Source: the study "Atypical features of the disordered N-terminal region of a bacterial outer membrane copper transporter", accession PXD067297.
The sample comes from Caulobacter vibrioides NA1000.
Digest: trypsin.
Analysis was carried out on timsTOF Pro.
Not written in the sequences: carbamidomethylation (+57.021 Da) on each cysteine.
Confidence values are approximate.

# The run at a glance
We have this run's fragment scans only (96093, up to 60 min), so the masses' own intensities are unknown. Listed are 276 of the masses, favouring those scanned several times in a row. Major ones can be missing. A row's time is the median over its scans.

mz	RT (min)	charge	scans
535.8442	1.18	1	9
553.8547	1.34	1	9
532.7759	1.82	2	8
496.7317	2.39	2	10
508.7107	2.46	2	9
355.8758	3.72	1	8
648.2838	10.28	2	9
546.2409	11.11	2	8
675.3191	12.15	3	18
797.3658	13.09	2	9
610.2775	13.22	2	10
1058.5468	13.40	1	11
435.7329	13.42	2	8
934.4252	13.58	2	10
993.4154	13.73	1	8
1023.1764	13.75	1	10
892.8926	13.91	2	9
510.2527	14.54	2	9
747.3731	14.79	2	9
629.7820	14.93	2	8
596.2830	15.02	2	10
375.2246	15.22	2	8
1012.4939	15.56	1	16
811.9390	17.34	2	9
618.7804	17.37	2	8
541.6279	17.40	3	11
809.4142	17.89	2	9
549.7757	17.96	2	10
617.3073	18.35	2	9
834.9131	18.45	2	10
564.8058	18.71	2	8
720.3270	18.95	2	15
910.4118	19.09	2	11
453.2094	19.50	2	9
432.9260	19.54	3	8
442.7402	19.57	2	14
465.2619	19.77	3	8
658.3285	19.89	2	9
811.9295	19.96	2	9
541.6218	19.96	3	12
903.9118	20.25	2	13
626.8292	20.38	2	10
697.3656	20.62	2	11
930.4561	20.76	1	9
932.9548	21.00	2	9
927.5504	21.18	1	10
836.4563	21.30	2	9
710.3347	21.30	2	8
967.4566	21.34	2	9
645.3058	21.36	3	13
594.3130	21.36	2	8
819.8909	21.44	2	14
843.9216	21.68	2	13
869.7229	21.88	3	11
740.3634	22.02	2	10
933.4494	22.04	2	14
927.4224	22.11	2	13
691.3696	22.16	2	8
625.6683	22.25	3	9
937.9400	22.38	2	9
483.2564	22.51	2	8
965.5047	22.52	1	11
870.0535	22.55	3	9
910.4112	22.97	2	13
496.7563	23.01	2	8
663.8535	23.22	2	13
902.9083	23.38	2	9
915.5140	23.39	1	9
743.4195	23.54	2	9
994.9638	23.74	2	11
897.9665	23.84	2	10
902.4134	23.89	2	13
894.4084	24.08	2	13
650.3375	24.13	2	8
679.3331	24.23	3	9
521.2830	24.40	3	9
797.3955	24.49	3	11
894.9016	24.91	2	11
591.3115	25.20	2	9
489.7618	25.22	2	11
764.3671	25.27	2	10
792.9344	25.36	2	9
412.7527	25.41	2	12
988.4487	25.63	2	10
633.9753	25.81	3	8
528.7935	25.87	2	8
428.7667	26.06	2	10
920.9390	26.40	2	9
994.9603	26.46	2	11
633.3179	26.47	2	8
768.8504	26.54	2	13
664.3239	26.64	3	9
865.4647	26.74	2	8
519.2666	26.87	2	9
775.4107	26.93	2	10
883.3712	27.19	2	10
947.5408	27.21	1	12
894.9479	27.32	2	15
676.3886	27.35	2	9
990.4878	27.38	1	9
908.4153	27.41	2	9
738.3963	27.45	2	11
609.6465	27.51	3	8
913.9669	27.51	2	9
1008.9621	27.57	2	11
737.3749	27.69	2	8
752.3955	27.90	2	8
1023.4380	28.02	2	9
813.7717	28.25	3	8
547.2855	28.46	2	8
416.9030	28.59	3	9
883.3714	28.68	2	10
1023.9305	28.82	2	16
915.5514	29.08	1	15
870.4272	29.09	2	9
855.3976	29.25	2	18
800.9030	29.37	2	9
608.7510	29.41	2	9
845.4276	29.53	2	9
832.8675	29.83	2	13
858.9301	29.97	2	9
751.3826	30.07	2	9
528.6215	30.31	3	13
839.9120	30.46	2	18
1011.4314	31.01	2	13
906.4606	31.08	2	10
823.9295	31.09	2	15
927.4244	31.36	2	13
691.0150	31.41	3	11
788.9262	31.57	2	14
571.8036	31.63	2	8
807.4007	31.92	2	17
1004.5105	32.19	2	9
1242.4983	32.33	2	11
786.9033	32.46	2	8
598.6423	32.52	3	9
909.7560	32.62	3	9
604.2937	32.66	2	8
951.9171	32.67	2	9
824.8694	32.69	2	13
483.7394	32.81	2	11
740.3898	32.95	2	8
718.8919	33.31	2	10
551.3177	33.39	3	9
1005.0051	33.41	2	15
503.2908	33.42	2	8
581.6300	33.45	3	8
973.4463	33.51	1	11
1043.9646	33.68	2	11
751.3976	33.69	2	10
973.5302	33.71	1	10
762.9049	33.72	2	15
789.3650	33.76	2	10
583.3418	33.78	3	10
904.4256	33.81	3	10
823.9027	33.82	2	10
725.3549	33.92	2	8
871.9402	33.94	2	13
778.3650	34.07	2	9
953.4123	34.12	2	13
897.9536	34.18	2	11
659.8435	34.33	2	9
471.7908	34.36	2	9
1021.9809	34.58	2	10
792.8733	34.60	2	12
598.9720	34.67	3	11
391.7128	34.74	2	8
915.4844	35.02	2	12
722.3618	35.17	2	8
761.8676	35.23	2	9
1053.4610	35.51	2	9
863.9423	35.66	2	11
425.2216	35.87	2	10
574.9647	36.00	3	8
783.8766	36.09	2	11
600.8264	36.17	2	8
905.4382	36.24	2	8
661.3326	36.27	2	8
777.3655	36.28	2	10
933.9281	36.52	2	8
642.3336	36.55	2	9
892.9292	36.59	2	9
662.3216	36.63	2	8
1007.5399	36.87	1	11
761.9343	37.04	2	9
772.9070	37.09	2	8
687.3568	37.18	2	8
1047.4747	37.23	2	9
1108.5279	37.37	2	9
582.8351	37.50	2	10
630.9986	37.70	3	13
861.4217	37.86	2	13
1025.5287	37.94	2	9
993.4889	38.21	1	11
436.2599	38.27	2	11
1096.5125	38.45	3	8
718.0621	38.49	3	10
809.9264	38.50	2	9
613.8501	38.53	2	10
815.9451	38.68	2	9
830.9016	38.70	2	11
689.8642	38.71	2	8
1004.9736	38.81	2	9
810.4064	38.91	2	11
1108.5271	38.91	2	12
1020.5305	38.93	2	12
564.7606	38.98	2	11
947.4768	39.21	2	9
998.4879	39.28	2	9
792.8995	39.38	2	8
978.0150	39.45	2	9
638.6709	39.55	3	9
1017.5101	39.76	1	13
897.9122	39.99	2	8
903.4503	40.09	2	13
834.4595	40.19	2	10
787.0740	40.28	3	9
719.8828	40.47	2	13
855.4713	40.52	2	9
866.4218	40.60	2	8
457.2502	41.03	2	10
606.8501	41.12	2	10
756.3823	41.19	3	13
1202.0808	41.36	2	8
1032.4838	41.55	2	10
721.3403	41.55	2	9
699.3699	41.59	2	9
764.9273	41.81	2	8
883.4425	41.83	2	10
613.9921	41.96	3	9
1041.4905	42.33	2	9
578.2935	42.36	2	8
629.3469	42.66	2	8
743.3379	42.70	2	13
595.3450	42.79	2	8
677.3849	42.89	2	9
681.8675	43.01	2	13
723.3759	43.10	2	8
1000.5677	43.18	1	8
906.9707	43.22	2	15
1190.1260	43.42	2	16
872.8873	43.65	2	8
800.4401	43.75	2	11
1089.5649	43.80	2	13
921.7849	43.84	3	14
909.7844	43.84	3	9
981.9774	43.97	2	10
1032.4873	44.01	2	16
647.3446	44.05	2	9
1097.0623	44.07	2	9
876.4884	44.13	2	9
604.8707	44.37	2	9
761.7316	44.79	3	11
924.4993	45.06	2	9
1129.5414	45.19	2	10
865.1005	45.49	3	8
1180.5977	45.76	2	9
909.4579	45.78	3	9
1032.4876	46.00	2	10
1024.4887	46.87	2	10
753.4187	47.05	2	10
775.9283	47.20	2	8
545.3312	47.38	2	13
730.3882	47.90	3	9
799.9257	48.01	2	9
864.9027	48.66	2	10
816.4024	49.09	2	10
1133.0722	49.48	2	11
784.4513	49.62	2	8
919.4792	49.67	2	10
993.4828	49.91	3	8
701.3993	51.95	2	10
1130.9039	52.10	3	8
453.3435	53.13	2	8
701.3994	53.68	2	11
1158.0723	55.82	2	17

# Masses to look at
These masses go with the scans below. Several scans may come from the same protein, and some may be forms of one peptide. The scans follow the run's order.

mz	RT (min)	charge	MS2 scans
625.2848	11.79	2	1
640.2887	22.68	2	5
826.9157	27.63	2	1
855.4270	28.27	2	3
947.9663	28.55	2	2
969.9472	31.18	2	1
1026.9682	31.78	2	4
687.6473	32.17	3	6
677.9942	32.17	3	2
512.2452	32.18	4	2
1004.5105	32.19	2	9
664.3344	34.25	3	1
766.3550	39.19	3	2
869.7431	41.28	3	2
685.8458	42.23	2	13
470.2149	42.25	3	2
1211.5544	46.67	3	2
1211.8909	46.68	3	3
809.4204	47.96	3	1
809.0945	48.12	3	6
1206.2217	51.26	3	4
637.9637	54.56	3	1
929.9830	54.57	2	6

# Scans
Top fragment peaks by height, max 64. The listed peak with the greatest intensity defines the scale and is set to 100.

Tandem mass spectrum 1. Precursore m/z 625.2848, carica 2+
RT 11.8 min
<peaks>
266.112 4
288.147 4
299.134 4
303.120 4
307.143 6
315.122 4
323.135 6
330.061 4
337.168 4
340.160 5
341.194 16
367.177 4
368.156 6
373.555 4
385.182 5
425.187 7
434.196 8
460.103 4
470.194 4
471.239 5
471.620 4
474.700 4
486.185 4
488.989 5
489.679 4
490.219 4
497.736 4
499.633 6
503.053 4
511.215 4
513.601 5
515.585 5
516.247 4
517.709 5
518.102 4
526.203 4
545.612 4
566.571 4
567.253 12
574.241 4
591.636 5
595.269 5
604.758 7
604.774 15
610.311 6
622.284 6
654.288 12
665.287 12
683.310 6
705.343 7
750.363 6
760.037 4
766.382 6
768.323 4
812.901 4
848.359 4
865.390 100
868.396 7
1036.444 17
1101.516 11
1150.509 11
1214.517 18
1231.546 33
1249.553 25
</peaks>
Plausible peptides: {"VNGNPNSPYCK": "secure, 99%"}
Protein: TonB-dependent receptor (CCNA_02910, A0A0H3CBS1)
Fragment matches: 299.13 -> int(PNS) | 307.14 -> y2 | 367.18 -> b4-H2O | 368.16 -> b4-NH3 | 385.18 -> b4 | 490.22 -> y8^2 | 567.25 -> y4 | 654.29 -> y5 | 665.29 -> b7-H2O | 683.31 -> b7 | 768.32 -> y6 | 848.36 -> y7-NH3 | 865.39 -> y7 | 1036.44 -> y9 | 1150.51 -> y10 | 1249.55 -> prec

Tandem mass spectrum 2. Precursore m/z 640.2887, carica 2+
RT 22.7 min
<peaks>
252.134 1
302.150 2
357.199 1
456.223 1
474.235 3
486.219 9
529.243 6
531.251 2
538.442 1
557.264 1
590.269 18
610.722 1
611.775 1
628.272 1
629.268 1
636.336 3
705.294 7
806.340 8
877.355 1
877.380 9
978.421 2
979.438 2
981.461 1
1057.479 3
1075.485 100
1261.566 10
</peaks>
Plausible peptides: {"GFPTATDPCSAR": "secure, 99%"}
Protein: TonB-dependent receptor (CCNA_02910, A0A0H3CBS1)
Fragment matches: 302.15 -> b3 | 456.22 -> b5-H2O | 474.24 -> b5 | 486.22 -> int(PTATD) | 529.24 -> y10-H2O^2 | 557.26 -> b6-H2O | 590.27 -> y5 | 611.78 -> y11^2 | 705.29 -> y6 | 806.34 -> y7 | 877.38 -> y8 | 978.42 -> y9 | 1057.48 -> y10-H2O | 1075.49 -> y10

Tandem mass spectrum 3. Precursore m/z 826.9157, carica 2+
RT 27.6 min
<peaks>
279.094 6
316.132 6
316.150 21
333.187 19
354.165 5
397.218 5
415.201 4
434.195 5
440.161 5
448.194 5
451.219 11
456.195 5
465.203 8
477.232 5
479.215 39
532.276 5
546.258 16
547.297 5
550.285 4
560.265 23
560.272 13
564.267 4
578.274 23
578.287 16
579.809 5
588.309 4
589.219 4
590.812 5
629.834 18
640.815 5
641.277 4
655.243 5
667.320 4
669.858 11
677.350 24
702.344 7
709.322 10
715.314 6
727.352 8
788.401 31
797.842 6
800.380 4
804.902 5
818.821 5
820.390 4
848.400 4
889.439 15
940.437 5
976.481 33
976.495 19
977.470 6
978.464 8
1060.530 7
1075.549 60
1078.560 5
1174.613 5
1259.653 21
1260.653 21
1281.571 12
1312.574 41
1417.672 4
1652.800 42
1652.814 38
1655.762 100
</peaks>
Plausible peptides: {"SIDYVVSTNQNVASR": "secure, 99%"}
Protein: TonB-dependent receptor (CCNA_02910, A0A0H3CBS1)
Fragment matches: 316.15 -> b3 | 333.19 -> y3 | 451.22 -> a4 | 477.23 -> int(DYVV) | 479.22 -> b4 | 550.29 -> a5 | 560.27 -> b5-H2O | 578.29 -> b5 | 677.35 -> b6 | 788.40 -> y7 | 976.48 -> y9 | 1075.55 -> y10 | 1174.61 -> y11 | 1652.81 -> prec

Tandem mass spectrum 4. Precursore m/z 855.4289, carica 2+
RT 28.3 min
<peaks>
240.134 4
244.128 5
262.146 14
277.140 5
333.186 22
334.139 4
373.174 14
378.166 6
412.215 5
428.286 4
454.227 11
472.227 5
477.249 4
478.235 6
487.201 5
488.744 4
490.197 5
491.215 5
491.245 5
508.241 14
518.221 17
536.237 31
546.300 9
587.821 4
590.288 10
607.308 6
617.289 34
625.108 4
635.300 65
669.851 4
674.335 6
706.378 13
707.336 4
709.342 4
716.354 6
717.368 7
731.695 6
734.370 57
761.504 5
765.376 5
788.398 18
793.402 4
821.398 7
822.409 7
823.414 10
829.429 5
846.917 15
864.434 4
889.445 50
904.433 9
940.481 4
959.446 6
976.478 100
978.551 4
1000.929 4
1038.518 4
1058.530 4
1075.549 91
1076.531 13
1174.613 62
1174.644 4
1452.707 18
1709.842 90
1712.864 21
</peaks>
Compared with scan 3, this peptide measures about 57.03 Da heavier. The peaks in common include scan 3's y3, y7, y9, y10 and y11. Shifted by that mass: scan 3's b3 to 373.17 (b4 here), b4 to 536.24 (b5 here), b5 to 635.30 (b6 here), b6 to 734.37 (b7 here).
Plausible peptides: {"GSIDYVVSTNQNVASR": "secure, 99%"}
Protein: TonB-dependent receptor (CCNA_02910, A0A0H3CBS1)
Fragment matches: 240.13 -> b3-H2O | 262.15 -> y2 | 333.19 -> y3 | 373.17 -> b4 | 378.17 -> int(DYV) | 488.74 -> y9^2 | 491.25 -> int(IDYV) | 508.24 -> a5 | 518.22 -> b5-H2O | 536.24 -> b5 | 546.30 -> y5 | 587.82 -> y11^2 | 607.31 -> a6 | 617.29 -> b6-H2O | 635.30 -> b6 | 706.38 -> a7 | 716.35 -> b7-H2O | 734.37 -> b7 | 788.40 -> y7 | 793.40 -> a8 | 821.40 -> b8 | 846.92 -> prec-NH3^2 | 889.45 -> y8 | 904.43 -> b9-H2O | 959.45 -> y9-NH3 | 976.48 -> y9 | 1058.53 -> y10-NH3 | 1075.55 -> y10 | 1174.61 -> y11 | 1452.71 -> y13 | 1709.84 -> prec

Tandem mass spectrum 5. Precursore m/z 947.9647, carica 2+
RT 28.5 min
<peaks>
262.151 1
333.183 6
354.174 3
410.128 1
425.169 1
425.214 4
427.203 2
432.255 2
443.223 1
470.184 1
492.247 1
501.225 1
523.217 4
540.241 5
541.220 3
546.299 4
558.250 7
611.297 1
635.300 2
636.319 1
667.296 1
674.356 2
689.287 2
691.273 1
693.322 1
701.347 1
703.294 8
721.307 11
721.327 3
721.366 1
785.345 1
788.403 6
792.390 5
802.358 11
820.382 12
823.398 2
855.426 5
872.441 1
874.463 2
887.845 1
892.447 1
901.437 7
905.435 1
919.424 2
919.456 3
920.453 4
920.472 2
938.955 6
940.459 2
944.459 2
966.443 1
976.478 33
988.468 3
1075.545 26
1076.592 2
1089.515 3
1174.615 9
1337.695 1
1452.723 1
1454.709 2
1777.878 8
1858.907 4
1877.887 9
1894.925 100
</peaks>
Relative to scan 4, this peptide measures about 185.07 Da heavier. The peaks in common include that scan's y2, y3, y5, y7, y9, y10 and y11. Shifted by that mass: scan 4's b4 to 558.25 (b6 here), b5 to 721.31 (b7 here), b6 to 820.38 (b8 here), b7 to 919.46 (b9 here).
Plausible peptides: {"ANGSIDYVVSTNQNVASR": "secure, 99%"}
Protein: TonB-dependent receptor (CCNA_02910, A0A0H3CBS1)
Fragment matches: 262.15 -> y2 | 333.18 -> y3 | 425.21 -> b5-H2O | 432.26 -> y4 | 443.22 -> b5 | 540.24 -> b6-H2O | 541.22 -> b6-NH3 | 546.30 -> y5 | 558.25 -> b6 | 674.36 -> y6 | 693.32 -> a7 | 703.29 -> b7-H2O | 721.31 -> b7 | 788.40 -> y7 | 792.39 -> a8 | 820.38 -> b8 | 855.43 -> y16^2 | 901.44 -> b9-H2O | 919.46 -> b9 | 938.96 -> prec-H2O^2 | 976.48 -> y9 | 988.47 -> b10-H2O | 1075.55 -> y10 | 1089.52 -> b11-H2O | 1174.62 -> y11 | 1894.93 -> prec

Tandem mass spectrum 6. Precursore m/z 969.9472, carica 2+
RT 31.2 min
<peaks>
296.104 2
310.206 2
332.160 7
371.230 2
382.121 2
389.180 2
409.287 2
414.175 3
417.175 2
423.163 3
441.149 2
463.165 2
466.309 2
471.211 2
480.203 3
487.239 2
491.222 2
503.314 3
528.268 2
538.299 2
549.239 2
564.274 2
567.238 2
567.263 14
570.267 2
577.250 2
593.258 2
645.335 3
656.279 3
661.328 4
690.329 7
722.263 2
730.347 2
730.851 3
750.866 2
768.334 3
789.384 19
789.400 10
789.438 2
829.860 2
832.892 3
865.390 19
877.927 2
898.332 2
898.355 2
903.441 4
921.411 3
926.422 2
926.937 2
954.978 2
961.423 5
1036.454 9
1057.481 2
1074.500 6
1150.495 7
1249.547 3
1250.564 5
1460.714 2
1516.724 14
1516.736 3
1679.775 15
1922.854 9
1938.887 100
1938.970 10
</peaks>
Compared with scan 1, this peptide measures about 689.32 Da heavier. The peaks in common include that scan's y4, y6, y7, y9 and y10. Shifted by that mass: that scan's b4 to 1074.50 (b10 here).
Plausible peptides: {"VCYGPLVNGNPNSPYCK": "secure, 99%"}
Protein: TonB-dependent receptor (CCNA_02910, A0A0H3CBS1)
Fragment matches: 423.16 -> b3 | 567.24 -> y10-NH3^2 | 567.26 -> y4 | 577.25 -> b5 | 690.33 -> b6 | 730.35 -> y13^2 | 730.85 -> y13^2 isotope | 768.33 -> y6 | 789.40 -> b7 | 865.39 -> y7 | 903.44 -> b8 | 961.42 -> prec-NH3^2 | 1036.45 -> y9 | 1057.48 -> b10-NH3 | 1074.50 -> b10 | 1150.50 -> y10 | 1249.55 -> y11 | 1516.72 -> y14 | 1679.78 -> y15 | 1938.89 -> prec

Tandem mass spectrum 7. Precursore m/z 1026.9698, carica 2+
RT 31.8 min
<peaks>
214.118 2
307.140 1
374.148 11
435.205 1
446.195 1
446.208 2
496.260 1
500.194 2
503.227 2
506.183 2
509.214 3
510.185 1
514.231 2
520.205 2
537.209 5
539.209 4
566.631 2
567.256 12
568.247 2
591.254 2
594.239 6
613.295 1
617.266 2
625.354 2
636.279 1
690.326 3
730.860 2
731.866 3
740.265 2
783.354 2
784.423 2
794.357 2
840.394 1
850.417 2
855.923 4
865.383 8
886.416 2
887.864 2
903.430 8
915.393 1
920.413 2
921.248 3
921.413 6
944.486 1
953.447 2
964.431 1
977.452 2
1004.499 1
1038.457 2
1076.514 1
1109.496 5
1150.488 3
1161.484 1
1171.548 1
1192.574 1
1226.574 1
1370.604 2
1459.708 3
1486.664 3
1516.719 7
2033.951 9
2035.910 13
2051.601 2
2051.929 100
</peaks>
Relative to scan 6, the neutral mass is about 114.05 Da heavier. The peaks in common include that scan's y4, y7, y10 and y14. Moved by the same mass: scan 6's b3 to 537.21 (b4 here), b7 to 903.43 (b8 here).
Plausible peptides: {"NVCYGPLVNGNPNSPYCK": "probable, 90%"}
Protein: TonB-dependent receptor (CCNA_02910, A0A0H3CBS1)
Fragment matches: 214.12 -> b2 | 307.14 -> y2 | 374.15 -> b3 | 509.21 -> a4 | 537.21 -> b4 | 567.26 -> y4 | 594.24 -> b5 | 636.28 -> y5-H2O | 840.39 -> y15^2 | 865.38 -> y7 | 886.42 -> b8-NH3 | 903.43 -> b8 | 920.41 -> y16^2 | 1150.49 -> y10 | 1459.71 -> y13 | 1486.66 -> b14 | 1516.72 -> y14

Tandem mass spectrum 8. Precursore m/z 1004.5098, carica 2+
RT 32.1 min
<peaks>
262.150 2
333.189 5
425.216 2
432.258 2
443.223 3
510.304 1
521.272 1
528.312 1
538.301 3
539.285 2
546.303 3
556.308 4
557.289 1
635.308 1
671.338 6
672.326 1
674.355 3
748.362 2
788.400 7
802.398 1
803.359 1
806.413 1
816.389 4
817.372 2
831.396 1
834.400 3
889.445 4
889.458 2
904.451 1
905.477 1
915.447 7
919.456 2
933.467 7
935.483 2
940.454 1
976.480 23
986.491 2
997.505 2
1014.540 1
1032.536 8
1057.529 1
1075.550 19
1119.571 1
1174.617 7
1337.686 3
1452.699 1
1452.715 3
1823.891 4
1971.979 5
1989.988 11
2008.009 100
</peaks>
Against scan 5, this peptide measures about 113.09 Da heavier. Recurring here: that scan's y3, y4, y5, y6, y7, y9, y10 and y11. Shifted by that mass: that scan's b5 to 556.31 (b6 here), b6 to 671.34 (b7 here), b7 to 834.40 (b8 here), b8 to 933.47 (b9 here), b9 to 1032.54 (b10 here).
Plausible peptides: {"LANGSIDYVVSTNQNVASR": "secure, 99%"}
Protein: TonB-dependent receptor (CCNA_02910, A0A0H3CBS1)
Fragment matches: 262.15 -> y2 | 333.19 -> y3 | 425.22 -> b5-H2O | 432.26 -> y4 | 443.22 -> b5 | 528.31 -> a6 | 538.30 -> b6-H2O | 539.29 -> b6-NH3 | 546.30 -> y5 | 556.31 -> b6 | 671.34 -> b7 | 674.36 -> y6 | 788.40 -> y7 | 816.39 -> b8-H2O | 817.37 -> b8-NH3 | 834.40 -> b8 | 889.45 -> y8 | 905.48 -> a9 | 915.45 -> b9-H2O | 933.47 -> b9 | 976.48 -> y9 | 1014.54 -> b10-H2O | 1032.54 -> b10 | 1057.53 -> y10-H2O | 1075.55 -> y10 | 1119.57 -> b11 | 1174.62 -> y11 | 1337.69 -> y12 | 1452.72 -> y13 | 1823.89 -> y17 | 2008.01 -> prec

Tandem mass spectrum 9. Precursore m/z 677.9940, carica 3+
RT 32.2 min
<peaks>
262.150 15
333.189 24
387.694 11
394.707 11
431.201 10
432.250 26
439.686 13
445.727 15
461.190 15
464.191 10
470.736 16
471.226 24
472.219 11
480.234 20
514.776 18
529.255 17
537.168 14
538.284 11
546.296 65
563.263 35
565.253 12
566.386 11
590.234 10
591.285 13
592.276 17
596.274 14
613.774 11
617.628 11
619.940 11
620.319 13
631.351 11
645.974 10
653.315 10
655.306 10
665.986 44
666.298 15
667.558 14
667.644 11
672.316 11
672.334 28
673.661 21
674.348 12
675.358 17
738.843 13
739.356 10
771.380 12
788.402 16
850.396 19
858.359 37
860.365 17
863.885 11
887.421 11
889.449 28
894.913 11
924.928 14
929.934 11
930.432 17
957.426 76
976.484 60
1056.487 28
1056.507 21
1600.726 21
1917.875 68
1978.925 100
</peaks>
Compared with scan 8, the neutral mass is about 23.96 Da heavier. The peaks in common include scan 8's y2, y3, y4, y5, y6, y7, y8 and y9. Shifted by that mass: that scan's b8 to 858.36, b9 to 957.43, b10 to 1056.49.
Plausible peptides: {"LANGSIDYVVSTNQNVASR and an aluminium ion in place of three protons (+23.958 Da), position not fixed by the fragments": "probable, 90%"}
Protein: TonB-dependent receptor (CCNA_02910, A0A0H3CBS1)
Fragment matches: 262.15 -> y2 | 333.19 -> y3 | 394.71 -> y7^2 | 432.25 -> y4 | 480.23 -> y9-NH3^2 | 538.28 -> y10^2 | 546.30 -> y5 | 672.32 -> prec-NH3^3 | 674.35 -> y6 | 738.84 -> y13^2 | 771.38 -> y7-NH3 | 788.40 -> y7 | 858.36 -> b8 | 889.45 -> y8 | 957.43 -> b9 | 976.48 -> y9 | 1056.49 -> b10 | 1600.73 -> b15

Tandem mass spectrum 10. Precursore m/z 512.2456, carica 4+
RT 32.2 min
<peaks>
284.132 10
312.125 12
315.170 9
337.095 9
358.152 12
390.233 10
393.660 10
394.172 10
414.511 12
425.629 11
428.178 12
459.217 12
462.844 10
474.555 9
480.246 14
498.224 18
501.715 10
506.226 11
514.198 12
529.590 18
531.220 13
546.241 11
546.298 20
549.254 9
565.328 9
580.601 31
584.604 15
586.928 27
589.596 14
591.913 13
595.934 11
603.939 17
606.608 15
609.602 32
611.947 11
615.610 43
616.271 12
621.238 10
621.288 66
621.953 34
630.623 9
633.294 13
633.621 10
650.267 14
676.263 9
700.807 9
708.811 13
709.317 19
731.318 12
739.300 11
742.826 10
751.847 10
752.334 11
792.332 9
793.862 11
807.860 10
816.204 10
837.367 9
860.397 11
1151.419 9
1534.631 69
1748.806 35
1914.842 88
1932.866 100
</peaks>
Plausible peptides: none found

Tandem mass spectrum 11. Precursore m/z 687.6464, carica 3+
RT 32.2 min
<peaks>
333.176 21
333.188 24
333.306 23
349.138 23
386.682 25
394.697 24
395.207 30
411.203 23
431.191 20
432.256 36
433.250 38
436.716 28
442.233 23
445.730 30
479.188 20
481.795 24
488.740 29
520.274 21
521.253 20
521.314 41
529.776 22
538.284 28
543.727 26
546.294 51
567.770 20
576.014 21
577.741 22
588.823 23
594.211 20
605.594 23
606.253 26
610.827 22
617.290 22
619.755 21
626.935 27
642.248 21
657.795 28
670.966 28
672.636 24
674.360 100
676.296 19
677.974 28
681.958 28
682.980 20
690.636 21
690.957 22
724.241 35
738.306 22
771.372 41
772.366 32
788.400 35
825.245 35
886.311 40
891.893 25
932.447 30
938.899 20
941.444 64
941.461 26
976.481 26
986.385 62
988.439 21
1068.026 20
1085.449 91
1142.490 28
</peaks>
Compared with scan 8, this peptide measures about 52.91 Da heavier. Shared peaks include that scan's y3, y4, y5, y6, y7 and y9. Moved by the same mass: that scan's b7 to 724.24, b9 to 986.39, b10 to 1085.45.
Plausible peptides: {"LANGSIDYVVSTNQNVASR with an iron(III) ion in place of three protons (+52.911 Da) (unlocalised)": "probable, 90%"}
Protein: TonB-dependent receptor (CCNA_02910, A0A0H3CBS1)
Fragment matches: 333.19 -> y3 | 394.70 -> y7^2 | 431.19 -> int(STNQ) | 432.26 -> y4 | 436.72 -> y8-NH3^2 | 488.74 -> y9^2 | 538.28 -> y10^2 | 546.29 -> y5 | 674.36 -> y6 | 681.96 -> prec-NH3^3 | 724.24 -> b7 | 771.37 -> y7-NH3 | 788.40 -> y7 | 938.90 -> y17^2 | 976.48 -> y9 | 986.39 -> b9 | 1085.45 -> b10

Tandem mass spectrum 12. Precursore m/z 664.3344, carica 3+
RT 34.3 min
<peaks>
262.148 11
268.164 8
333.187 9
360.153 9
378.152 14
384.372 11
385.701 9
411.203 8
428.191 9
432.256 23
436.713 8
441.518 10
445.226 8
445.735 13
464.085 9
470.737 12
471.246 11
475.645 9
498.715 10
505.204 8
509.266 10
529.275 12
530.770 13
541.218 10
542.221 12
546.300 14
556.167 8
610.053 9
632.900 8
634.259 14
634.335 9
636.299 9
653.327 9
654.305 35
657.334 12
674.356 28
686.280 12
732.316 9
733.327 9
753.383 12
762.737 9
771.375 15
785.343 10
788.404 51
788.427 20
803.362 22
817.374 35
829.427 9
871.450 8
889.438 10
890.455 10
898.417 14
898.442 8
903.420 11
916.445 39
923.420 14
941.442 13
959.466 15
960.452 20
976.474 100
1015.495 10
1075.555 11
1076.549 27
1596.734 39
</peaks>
Against scan 8, the neutral mass is about 17.02 Da lighter. The peaks in common include scan 8's y3, y4, y5, y6, y7, y8, y9 and y10. Shifted by that mass: scan 8's b7 to 654.31, b8 to 817.37, b9 to 916.45, b10 to 1015.50.
Plausible peptides: {"LAN[-17.0265]GSIDYVVSTNQNVASR": "favoured, 65%"}
Protein: TonB-dependent receptor (CCNA_02910, A0A0H3CBS1), if the peptide is right
Fragment matches: 262.15 -> y2 | 333.19 -> y3 | 385.70 -> y7-H2O^2 | 432.26 -> y4 | 436.71 -> y8-NH3^2 | 445.23 -> y8^2 | 529.28 -> y5-NH3 | 546.30 -> y5 | 636.30 -> b7-H2O | 654.31 -> b7 | 657.33 -> y6-NH3 | 674.36 -> y6 | 771.38 -> y7-NH3 | 788.40 -> y7 | 817.37 -> b8 | 871.45 -> y8-H2O | 889.44 -> y8 | 898.44 -> b9-H2O | 916.45 -> b9 | 959.47 -> y9-NH3 | 976.47 -> y9 | 1015.50 -> b10 | 1075.56 -> y10

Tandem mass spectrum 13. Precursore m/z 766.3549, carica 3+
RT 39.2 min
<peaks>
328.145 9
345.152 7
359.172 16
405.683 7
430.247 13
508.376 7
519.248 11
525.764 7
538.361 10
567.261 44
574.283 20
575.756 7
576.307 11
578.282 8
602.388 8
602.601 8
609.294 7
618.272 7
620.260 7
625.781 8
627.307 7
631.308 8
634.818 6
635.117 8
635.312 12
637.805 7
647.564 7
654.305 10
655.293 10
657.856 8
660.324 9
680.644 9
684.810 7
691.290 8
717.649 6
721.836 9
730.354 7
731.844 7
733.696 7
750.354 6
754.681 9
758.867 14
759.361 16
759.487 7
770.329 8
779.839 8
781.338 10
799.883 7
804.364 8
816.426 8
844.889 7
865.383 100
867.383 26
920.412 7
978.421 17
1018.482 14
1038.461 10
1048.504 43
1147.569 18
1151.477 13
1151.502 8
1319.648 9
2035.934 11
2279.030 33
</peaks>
Against scan 7, the neutral mass is about 244.12 Da heavier. Recurring here: that scan's y4, y7 and y16^2. Moved by the same mass: that scan's b3 to 618.27 (b5 here), b4 to 781.34 (b6 here), b8 to 1147.57 (b10 here).
Plausible peptides: {"LMNVCYGPLVNGNPNSPYCK": "probable, 90%"}
Protein: TonB-dependent receptor (CCNA_02910, A0A0H3CBS1)
Fragment matches: 359.17 -> b3 | 567.26 -> y4 | 575.76 -> y10^2 | 618.27 -> b5 | 721.84 -> y13-NH3^2 | 730.35 -> y13^2 | 750.35 -> y14-NH3^2 | 758.87 -> y14^2 | 781.34 -> b6 | 865.38 -> y7 | 920.41 -> y16^2 | 1048.50 -> b9 | 1147.57 -> b10 | 2035.93 -> y18-NH3

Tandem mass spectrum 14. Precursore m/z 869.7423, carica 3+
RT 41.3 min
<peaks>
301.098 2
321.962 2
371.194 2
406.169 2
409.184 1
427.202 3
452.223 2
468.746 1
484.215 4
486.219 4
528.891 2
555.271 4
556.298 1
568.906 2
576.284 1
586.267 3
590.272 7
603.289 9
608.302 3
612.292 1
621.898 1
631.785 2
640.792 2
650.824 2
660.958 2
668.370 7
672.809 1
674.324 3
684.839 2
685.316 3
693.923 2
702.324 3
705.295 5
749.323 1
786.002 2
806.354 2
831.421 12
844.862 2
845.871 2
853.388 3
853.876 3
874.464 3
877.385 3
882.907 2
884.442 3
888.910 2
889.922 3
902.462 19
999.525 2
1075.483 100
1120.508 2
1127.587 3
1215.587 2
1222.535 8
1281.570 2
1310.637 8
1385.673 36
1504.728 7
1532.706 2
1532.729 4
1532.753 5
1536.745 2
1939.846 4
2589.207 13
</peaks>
Against scan 2, this peptide measures about 1327.64 Da heavier. Recurring here: scan 2's y5, y6, y7, y8 and y10.
Plausible peptides: {"APSIGELYAPQSNGFPTATDPCSAR": "secure, 99%"}
Protein: TonB-dependent receptor (CCNA_02910, A0A0H3CBS1)
Fragment matches: 371.19 -> int(PTAT) | 406.17 -> int(SNGF) | 484.22 -> int(PQSNG) | 486.22 -> int(PTATD) | 555.27 -> b6 | 590.27 -> y5 | 631.79 -> y12-NH3^2 | 668.37 -> b7 | 705.30 -> y6 | 806.35 -> y7 | 831.42 -> b8 | 844.86 -> y16-NH3^2 | 853.39 -> y16^2 | 874.46 -> a9 | 877.39 -> y8 | 884.44 -> b9-H2O | 888.91 -> y17^2 | 902.46 -> b9 | 999.53 -> b10 | 1075.48 -> y10 | 1127.59 -> b11 | 1222.54 -> y11 | 1310.64 -> b13-H2O | 1385.67 -> b14 | 1532.73 -> b15 | 1939.85 -> y18

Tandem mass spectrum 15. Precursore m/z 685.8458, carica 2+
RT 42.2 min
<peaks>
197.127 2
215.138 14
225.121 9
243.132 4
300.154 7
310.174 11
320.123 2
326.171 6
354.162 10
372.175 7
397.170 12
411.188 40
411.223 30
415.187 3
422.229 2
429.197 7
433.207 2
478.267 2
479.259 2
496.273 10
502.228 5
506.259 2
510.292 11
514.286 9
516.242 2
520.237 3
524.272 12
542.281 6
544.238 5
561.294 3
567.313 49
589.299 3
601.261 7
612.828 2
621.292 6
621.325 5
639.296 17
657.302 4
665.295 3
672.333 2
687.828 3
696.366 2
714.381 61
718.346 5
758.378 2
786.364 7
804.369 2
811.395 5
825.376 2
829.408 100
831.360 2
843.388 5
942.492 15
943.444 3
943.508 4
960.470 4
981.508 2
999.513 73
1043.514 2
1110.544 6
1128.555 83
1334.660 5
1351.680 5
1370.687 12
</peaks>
Plausible peptides: {"ELEGLDFGVTYK": "secure, 99%"}
Protein: TonB-dependent receptor (CCNA_02910, A0A0H3CBS1)
Fragment matches: 215.14 -> a2 | 225.12 -> b2-H2O | 243.13 -> b2 | 300.15 -> int(LEG) | 310.17 -> y2 | 320.12 -> int(DFG) | 354.16 -> b3-H2O | 372.18 -> b3 | 411.19 -> b4-H2O | 411.22 -> y3 | 429.20 -> b4 | 433.21 -> int(GLDF) | 510.29 -> y4 | 514.29 -> a5 | 524.27 -> b5-H2O | 542.28 -> b5 | 567.31 -> y5 | 621.33 -> y11^2 | 639.30 -> b6-H2O | 657.30 -> b6 | 696.37 -> y6-H2O | 714.38 -> y6 | 786.36 -> b7-H2O | 804.37 -> b7 | 811.40 -> y7-H2O | 829.41 -> y7 | 843.39 -> b8-H2O | 942.49 -> y8 | 960.47 -> b9 | 981.51 -> y9-H2O | 999.51 -> y9 | 1110.54 -> y10-H2O | 1128.56 -> y10 | 1370.69 -> prec

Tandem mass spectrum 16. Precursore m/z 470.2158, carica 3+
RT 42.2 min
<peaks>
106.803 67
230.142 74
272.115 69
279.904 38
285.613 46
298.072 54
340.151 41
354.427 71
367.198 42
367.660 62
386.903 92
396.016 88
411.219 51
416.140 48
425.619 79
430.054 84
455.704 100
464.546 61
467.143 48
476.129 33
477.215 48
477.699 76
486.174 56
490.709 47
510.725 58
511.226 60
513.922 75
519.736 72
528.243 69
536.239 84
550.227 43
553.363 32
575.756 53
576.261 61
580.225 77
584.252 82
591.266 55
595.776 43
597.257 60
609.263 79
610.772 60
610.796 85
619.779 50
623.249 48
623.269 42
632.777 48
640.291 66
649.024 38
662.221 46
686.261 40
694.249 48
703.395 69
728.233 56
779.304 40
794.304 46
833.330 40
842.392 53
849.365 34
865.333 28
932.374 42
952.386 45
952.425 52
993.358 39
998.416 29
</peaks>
Plausible peptides: no confident match

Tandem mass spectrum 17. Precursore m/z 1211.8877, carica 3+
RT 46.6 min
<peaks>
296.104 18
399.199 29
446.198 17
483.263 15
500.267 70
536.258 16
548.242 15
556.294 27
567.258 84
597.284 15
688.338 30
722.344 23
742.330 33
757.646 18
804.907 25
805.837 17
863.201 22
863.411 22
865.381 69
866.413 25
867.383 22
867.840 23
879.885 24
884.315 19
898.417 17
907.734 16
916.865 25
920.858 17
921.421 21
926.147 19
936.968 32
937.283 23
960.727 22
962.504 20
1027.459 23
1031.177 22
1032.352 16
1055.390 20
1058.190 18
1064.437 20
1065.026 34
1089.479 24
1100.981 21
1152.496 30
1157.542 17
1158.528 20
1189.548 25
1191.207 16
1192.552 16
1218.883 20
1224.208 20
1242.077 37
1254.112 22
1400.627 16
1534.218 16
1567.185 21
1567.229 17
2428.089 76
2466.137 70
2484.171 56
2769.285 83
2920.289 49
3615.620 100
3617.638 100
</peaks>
Plausible peptides: {"VTDAIDTFGGGTANLM[+15.9949]NVCYGPLVN[+0.9840]GNPNSPYCK": "outside chance, 25%", "VTDAIDTFGGGTANLM[+15.9949]NVCYGPLVNGNPNSPYCK via the M+1 peak": "outside chance, 20%", "VTDAIDTFGGGTANLM[+15.9949]NVCYGPLVNGN[+0.9840]PNSPYCK": "outside chance, 5%"}
Protein: TonB-dependent receptor (CCNA_02910, A0A0H3CBS1), if the peptide is right
Fragment matches, taking the likeliest candidate: 500.27 -> b5 | 567.26 -> y4 | 597.28 -> b6-H2O | 722.34 -> y13-NH3^2 | 863.41 -> b8 | 865.38 -> y7 | 1027.46 -> y18^2 | 1100.98 -> y19^2 | 2428.09 -> y21 | 2466.14 -> b24-NH3 | 2769.29 -> b27

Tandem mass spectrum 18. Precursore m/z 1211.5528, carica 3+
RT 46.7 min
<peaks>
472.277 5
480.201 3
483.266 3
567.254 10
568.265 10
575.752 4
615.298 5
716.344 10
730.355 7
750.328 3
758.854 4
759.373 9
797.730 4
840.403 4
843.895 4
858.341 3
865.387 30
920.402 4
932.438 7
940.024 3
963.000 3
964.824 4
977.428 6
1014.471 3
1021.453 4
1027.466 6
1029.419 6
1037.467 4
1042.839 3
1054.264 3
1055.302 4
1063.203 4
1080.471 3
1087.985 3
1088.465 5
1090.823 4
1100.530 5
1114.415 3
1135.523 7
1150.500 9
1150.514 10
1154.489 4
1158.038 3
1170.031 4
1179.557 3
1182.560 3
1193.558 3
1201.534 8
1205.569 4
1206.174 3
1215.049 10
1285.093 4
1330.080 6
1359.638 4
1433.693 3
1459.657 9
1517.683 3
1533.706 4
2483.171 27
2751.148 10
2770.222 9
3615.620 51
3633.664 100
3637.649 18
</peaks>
Relative to scan 13, this peptide measures about 1335.59 Da heavier. The peaks in common include that scan's y4, y7, y10^2, y13^2, y14^2 and y16^2. Moved by the same mass: that scan's b10 to 2483.17 (b24 here).
Plausible peptides: {"VTDAIDTFGGGTANLM[+15.9949]NVCYGPLVNGNPNSPYCK": "probable, 90%"}
Protein: TonB-dependent receptor (CCNA_02910, A0A0H3CBS1)
Fragment matches: 567.25 -> y4 | 575.75 -> y10^2 | 615.30 -> b6 | 716.34 -> b7 | 730.36 -> y13^2 | 750.33 -> y6-H2O | 758.85 -> y14^2 | 840.40 -> y15^2 | 865.39 -> y7 | 920.40 -> y16^2 | 1135.52 -> b12 | 1150.50 -> y10 | 1205.57 -> prec-H2O^3 | 1433.69 -> b15 | 2483.17 -> b24 | 2770.22 -> y26

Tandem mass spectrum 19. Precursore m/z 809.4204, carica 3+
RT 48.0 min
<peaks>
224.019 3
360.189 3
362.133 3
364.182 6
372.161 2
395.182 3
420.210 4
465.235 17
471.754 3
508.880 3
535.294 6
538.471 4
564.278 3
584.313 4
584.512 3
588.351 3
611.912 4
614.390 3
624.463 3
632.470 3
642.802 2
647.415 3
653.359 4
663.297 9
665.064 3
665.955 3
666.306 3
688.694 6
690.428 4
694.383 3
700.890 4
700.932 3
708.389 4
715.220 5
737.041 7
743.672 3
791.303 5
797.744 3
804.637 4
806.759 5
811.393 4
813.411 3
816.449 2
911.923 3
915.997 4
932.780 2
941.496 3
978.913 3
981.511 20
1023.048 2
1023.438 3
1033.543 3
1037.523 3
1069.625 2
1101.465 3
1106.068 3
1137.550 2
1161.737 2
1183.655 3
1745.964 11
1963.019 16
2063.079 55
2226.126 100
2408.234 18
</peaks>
Plausible peptides: {"SLYTN[+0.9840]TWLYTIKPDDISAPVK": "uncertain, 60%"}
Protein: TonB-dependent receptor (CCNA_02910, A0A0H3CBS1), if the peptide is right
Fragment matches: 364.18 -> b3 | 465.24 -> b4 | 535.29 -> y10^2 | 614.39 -> y6 | 663.30 -> b6-H2O | 941.50 -> y9 | 981.51 -> y17^2 | 1023.05 -> y18-H2O^2 | 1745.96 -> y15 | 2063.08 -> y18 | 2226.13 -> y19

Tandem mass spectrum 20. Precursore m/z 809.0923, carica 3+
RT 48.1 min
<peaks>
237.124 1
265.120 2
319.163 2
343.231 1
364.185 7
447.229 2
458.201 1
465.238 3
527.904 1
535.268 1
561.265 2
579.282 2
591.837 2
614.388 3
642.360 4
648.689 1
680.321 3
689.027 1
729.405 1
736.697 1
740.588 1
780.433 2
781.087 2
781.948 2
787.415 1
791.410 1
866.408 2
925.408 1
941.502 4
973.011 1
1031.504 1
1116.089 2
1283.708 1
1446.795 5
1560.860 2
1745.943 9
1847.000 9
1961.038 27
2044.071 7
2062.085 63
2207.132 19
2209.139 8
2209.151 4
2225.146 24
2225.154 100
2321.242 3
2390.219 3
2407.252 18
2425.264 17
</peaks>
Plausible peptides: {"SLYTNTWLYTIKPDDISAPVK": "secure, 99%"}
Protein: TonB-dependent receptor (CCNA_02910, A0A0H3CBS1)
Fragment matches: 237.12 -> int(YT-CO) | 265.12 -> int(YT) | 343.23 -> y3 | 364.19 -> b3 | 447.23 -> b4-H2O | 465.24 -> b4 | 561.27 -> b5-H2O | 579.28 -> b5 | 591.84 -> y11^2 | 614.39 -> y6 | 642.36 -> y12^2 | 680.32 -> b6 | 729.41 -> y7 | 780.43 -> y14^2 | 791.41 -> b13^2 | 866.41 -> b7 | 941.50 -> y9 | 1283.71 -> y12 | 1446.80 -> y13 | 1745.94 -> y15 | 1847.00 -> y16 | 1961.04 -> y17 | 2044.07 -> y18-H2O | 2062.09 -> y18 | 2207.13 -> y19-H2O | 2225.15 -> y19 | 2321.24 -> y20-NH3 | 2425.26 -> prec

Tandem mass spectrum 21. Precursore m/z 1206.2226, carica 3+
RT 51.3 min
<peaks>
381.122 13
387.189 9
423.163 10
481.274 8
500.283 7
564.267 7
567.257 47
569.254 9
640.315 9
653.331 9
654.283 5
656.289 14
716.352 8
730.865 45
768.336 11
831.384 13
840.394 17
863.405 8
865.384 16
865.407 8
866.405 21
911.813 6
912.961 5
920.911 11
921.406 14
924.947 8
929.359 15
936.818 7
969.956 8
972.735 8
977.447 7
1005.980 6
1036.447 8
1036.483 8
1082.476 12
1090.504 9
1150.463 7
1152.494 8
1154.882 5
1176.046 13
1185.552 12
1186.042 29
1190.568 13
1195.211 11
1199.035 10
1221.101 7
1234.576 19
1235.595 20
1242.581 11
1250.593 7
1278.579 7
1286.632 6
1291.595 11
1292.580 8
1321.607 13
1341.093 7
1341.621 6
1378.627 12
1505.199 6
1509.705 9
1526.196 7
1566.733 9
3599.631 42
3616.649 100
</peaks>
Relative to scan 18, the neutral mass is about 15.99 Da lighter. The peaks in common include that scan's b7, y4, y7 and y15^2.
Plausible peptides: {"VTDAIDTFGGGTANLMNVCYGPLVNGNPNSPYCK": "probable, 90%"}
Protein: TonB-dependent receptor (CCNA_02910, A0A0H3CBS1)
Fragment matches: 387.19 -> b4 | 567.26 -> y4 | 654.28 -> y5 | 716.35 -> b7 | 768.34 -> y6 | 831.38 -> y15-H2O^2 | 840.39 -> y15^2 | 863.41 -> b8 | 865.38 -> y7 | 969.96 -> y17^2 | 977.45 -> b10 | 1036.45 -> y9 | 3616.65 -> prec

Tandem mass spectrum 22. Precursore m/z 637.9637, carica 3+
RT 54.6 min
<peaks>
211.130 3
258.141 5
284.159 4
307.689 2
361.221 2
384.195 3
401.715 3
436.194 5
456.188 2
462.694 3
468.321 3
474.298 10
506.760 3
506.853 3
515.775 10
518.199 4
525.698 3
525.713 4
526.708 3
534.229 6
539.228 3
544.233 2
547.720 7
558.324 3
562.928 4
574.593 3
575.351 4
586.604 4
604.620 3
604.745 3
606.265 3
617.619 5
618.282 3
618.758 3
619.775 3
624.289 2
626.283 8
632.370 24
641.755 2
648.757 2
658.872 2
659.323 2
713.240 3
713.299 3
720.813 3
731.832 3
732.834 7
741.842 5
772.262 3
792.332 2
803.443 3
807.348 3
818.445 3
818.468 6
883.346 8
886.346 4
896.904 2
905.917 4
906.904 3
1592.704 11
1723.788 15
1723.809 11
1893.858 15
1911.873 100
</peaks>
Plausible peptides: {"TSLEDLGLPDWGTLSVR and an iron(III) ion in place of three protons (+52.911 Da), position not fixed by the fragments": "probable, 90%"}
Protein: TonB-dependent receptor (CCNA_02910, A0A0H3CBS1)
Fragment matches: 284.16 -> b3-H2O | 307.69 -> y6-H2O^2 | 361.22 -> y3 | 456.19 -> int(PDWG) | 474.30 -> y4 | 506.76 -> y9-H2O^2 | 515.78 -> y9^2 | 558.32 -> y5-NH3 | 575.35 -> y5 | 632.37 -> y6 | 818.45 -> y7 | 896.90 -> y16-H2O^2 | 905.92 -> y16^2 | 1592.70 -> y14-H2O | 1723.79 -> y15 | 1911.87 -> prec

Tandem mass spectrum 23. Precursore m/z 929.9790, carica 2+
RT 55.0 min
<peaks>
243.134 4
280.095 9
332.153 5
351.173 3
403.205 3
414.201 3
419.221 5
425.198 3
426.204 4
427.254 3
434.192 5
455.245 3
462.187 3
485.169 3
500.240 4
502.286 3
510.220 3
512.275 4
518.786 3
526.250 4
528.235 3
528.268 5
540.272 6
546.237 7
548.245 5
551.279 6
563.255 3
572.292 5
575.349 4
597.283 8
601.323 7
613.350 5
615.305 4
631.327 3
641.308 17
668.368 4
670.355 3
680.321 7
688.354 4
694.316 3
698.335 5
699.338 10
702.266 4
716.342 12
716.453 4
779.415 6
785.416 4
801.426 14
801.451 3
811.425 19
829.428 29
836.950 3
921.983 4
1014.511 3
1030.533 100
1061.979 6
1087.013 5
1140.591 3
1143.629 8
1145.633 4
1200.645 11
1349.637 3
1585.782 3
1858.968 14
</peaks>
Plausible peptides: {"TSLEDLGLPDWGTLSVR": "probable, 90%"}
Protein: TonB-dependent receptor (CCNA_02910, A0A0H3CBS1)
Fragment matches: 243.13 -> int(LE) | 528.24 -> b5-H2O | 546.24 -> b5 | 575.35 -> y5 | 641.31 -> b6-H2O | 688.35 -> a7 | 698.34 -> b7-H2O | 716.34 -> b7 | 801.43 -> y7-NH3 | 811.43 -> b8-H2O | 829.43 -> b8 | 1030.53 -> y9 | 1143.63 -> y10 | 1200.65 -> y11 | 1585.78 -> b15

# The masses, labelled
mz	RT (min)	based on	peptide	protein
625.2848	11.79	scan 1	VNGNPNSPYCK	TonB-dependent receptor (A0A0H3CBS1)
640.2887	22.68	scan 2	GFPTATDPCSAR	TonB-dependent receptor (A0A0H3CBS1)
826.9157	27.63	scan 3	SIDYVVSTNQNVASR	TonB-dependent receptor (A0A0H3CBS1)
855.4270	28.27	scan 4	GSIDYVVSTNQNVASR	TonB-dependent receptor (A0A0H3CBS1)
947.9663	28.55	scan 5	ANGSIDYVVSTNQNVASR	TonB-dependent receptor (A0A0H3CBS1)
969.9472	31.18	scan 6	VCYGPLVNGNPNSPYCK	TonB-dependent receptor (A0A0H3CBS1)
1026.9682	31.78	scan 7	NVCYGPLVNGNPNSPYCK	TonB-dependent receptor (A0A0H3CBS1)
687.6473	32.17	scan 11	LANGSIDYVVSTNQNVASR plus an iron(III) ion in place of three protons (+52.911 Da), site not determined	TonB-dependent receptor (A0A0H3CBS1)
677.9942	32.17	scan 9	LANGSIDYVVSTNQNVASR + an aluminium ion in place of three protons (+23.958 Da) (site open)	TonB-dependent receptor (A0A0H3CBS1)
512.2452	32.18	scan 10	unknown	-
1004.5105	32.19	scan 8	LANGSIDYVVSTNQNVASR	TonB-dependent receptor (A0A0H3CBS1)
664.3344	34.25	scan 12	LAN[-17.0265]GSIDYVVSTNQNVASR (uncertain)	TonB-dependent receptor (A0A0H3CBS1), if the peptide is right
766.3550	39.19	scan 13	LMNVCYGPLVNGNPNSPYCK	TonB-dependent receptor (A0A0H3CBS1)
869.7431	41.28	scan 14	APSIGELYAPQSNGFPTATDPCSAR	TonB-dependent receptor (A0A0H3CBS1)
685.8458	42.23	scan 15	ELEGLDFGVTYK	TonB-dependent receptor (A0A0H3CBS1)
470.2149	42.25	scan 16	unknown	-
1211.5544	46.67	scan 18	VTDAIDTFGGGTANLM[+15.9949]NVCYGPLVNGNPNSPYCK	TonB-dependent receptor (A0A0H3CBS1)
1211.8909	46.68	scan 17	VTDAIDTFGGGTANLM[+15.9949]NVCYGPLVN[+0.9840]GNPNSPYCK (only a guess)	TonB-dependent receptor (A0A0H3CBS1), if the peptide is right
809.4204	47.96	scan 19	SLYTN[+0.9840]TWLYTIKPDDISAPVK (uncertain)	TonB-dependent receptor (A0A0H3CBS1), if the peptide is right
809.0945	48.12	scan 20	SLYTNTWLYTIKPDDISAPVK	TonB-dependent receptor (A0A0H3CBS1)
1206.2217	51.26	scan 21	VTDAIDTFGGGTANLMNVCYGPLVNGNPNSPYCK	TonB-dependent receptor (A0A0H3CBS1)
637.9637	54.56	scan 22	TSLEDLGLPDWGTLSVR plus an iron(III) ion in place of three protons (+52.911 Da), site not determined	TonB-dependent receptor (A0A0H3CBS1)
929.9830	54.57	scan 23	TSLEDLGLPDWGTLSVR	TonB-dependent receptor (A0A0H3CBS1)

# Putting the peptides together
- Scans 1, 2, 3, 4, 5, 6, 7, 8, 9, 11, 13, 14, 15, 18, 20, 21, 22 and 23: 14 peptides of TonB-dependent receptor (CCNA_02910, A0A0H3CBS1). These scans cover residues 652-676, 749-782 and 787-855 of its 979 residues. Scans 12, 17 and 19 may belong here too.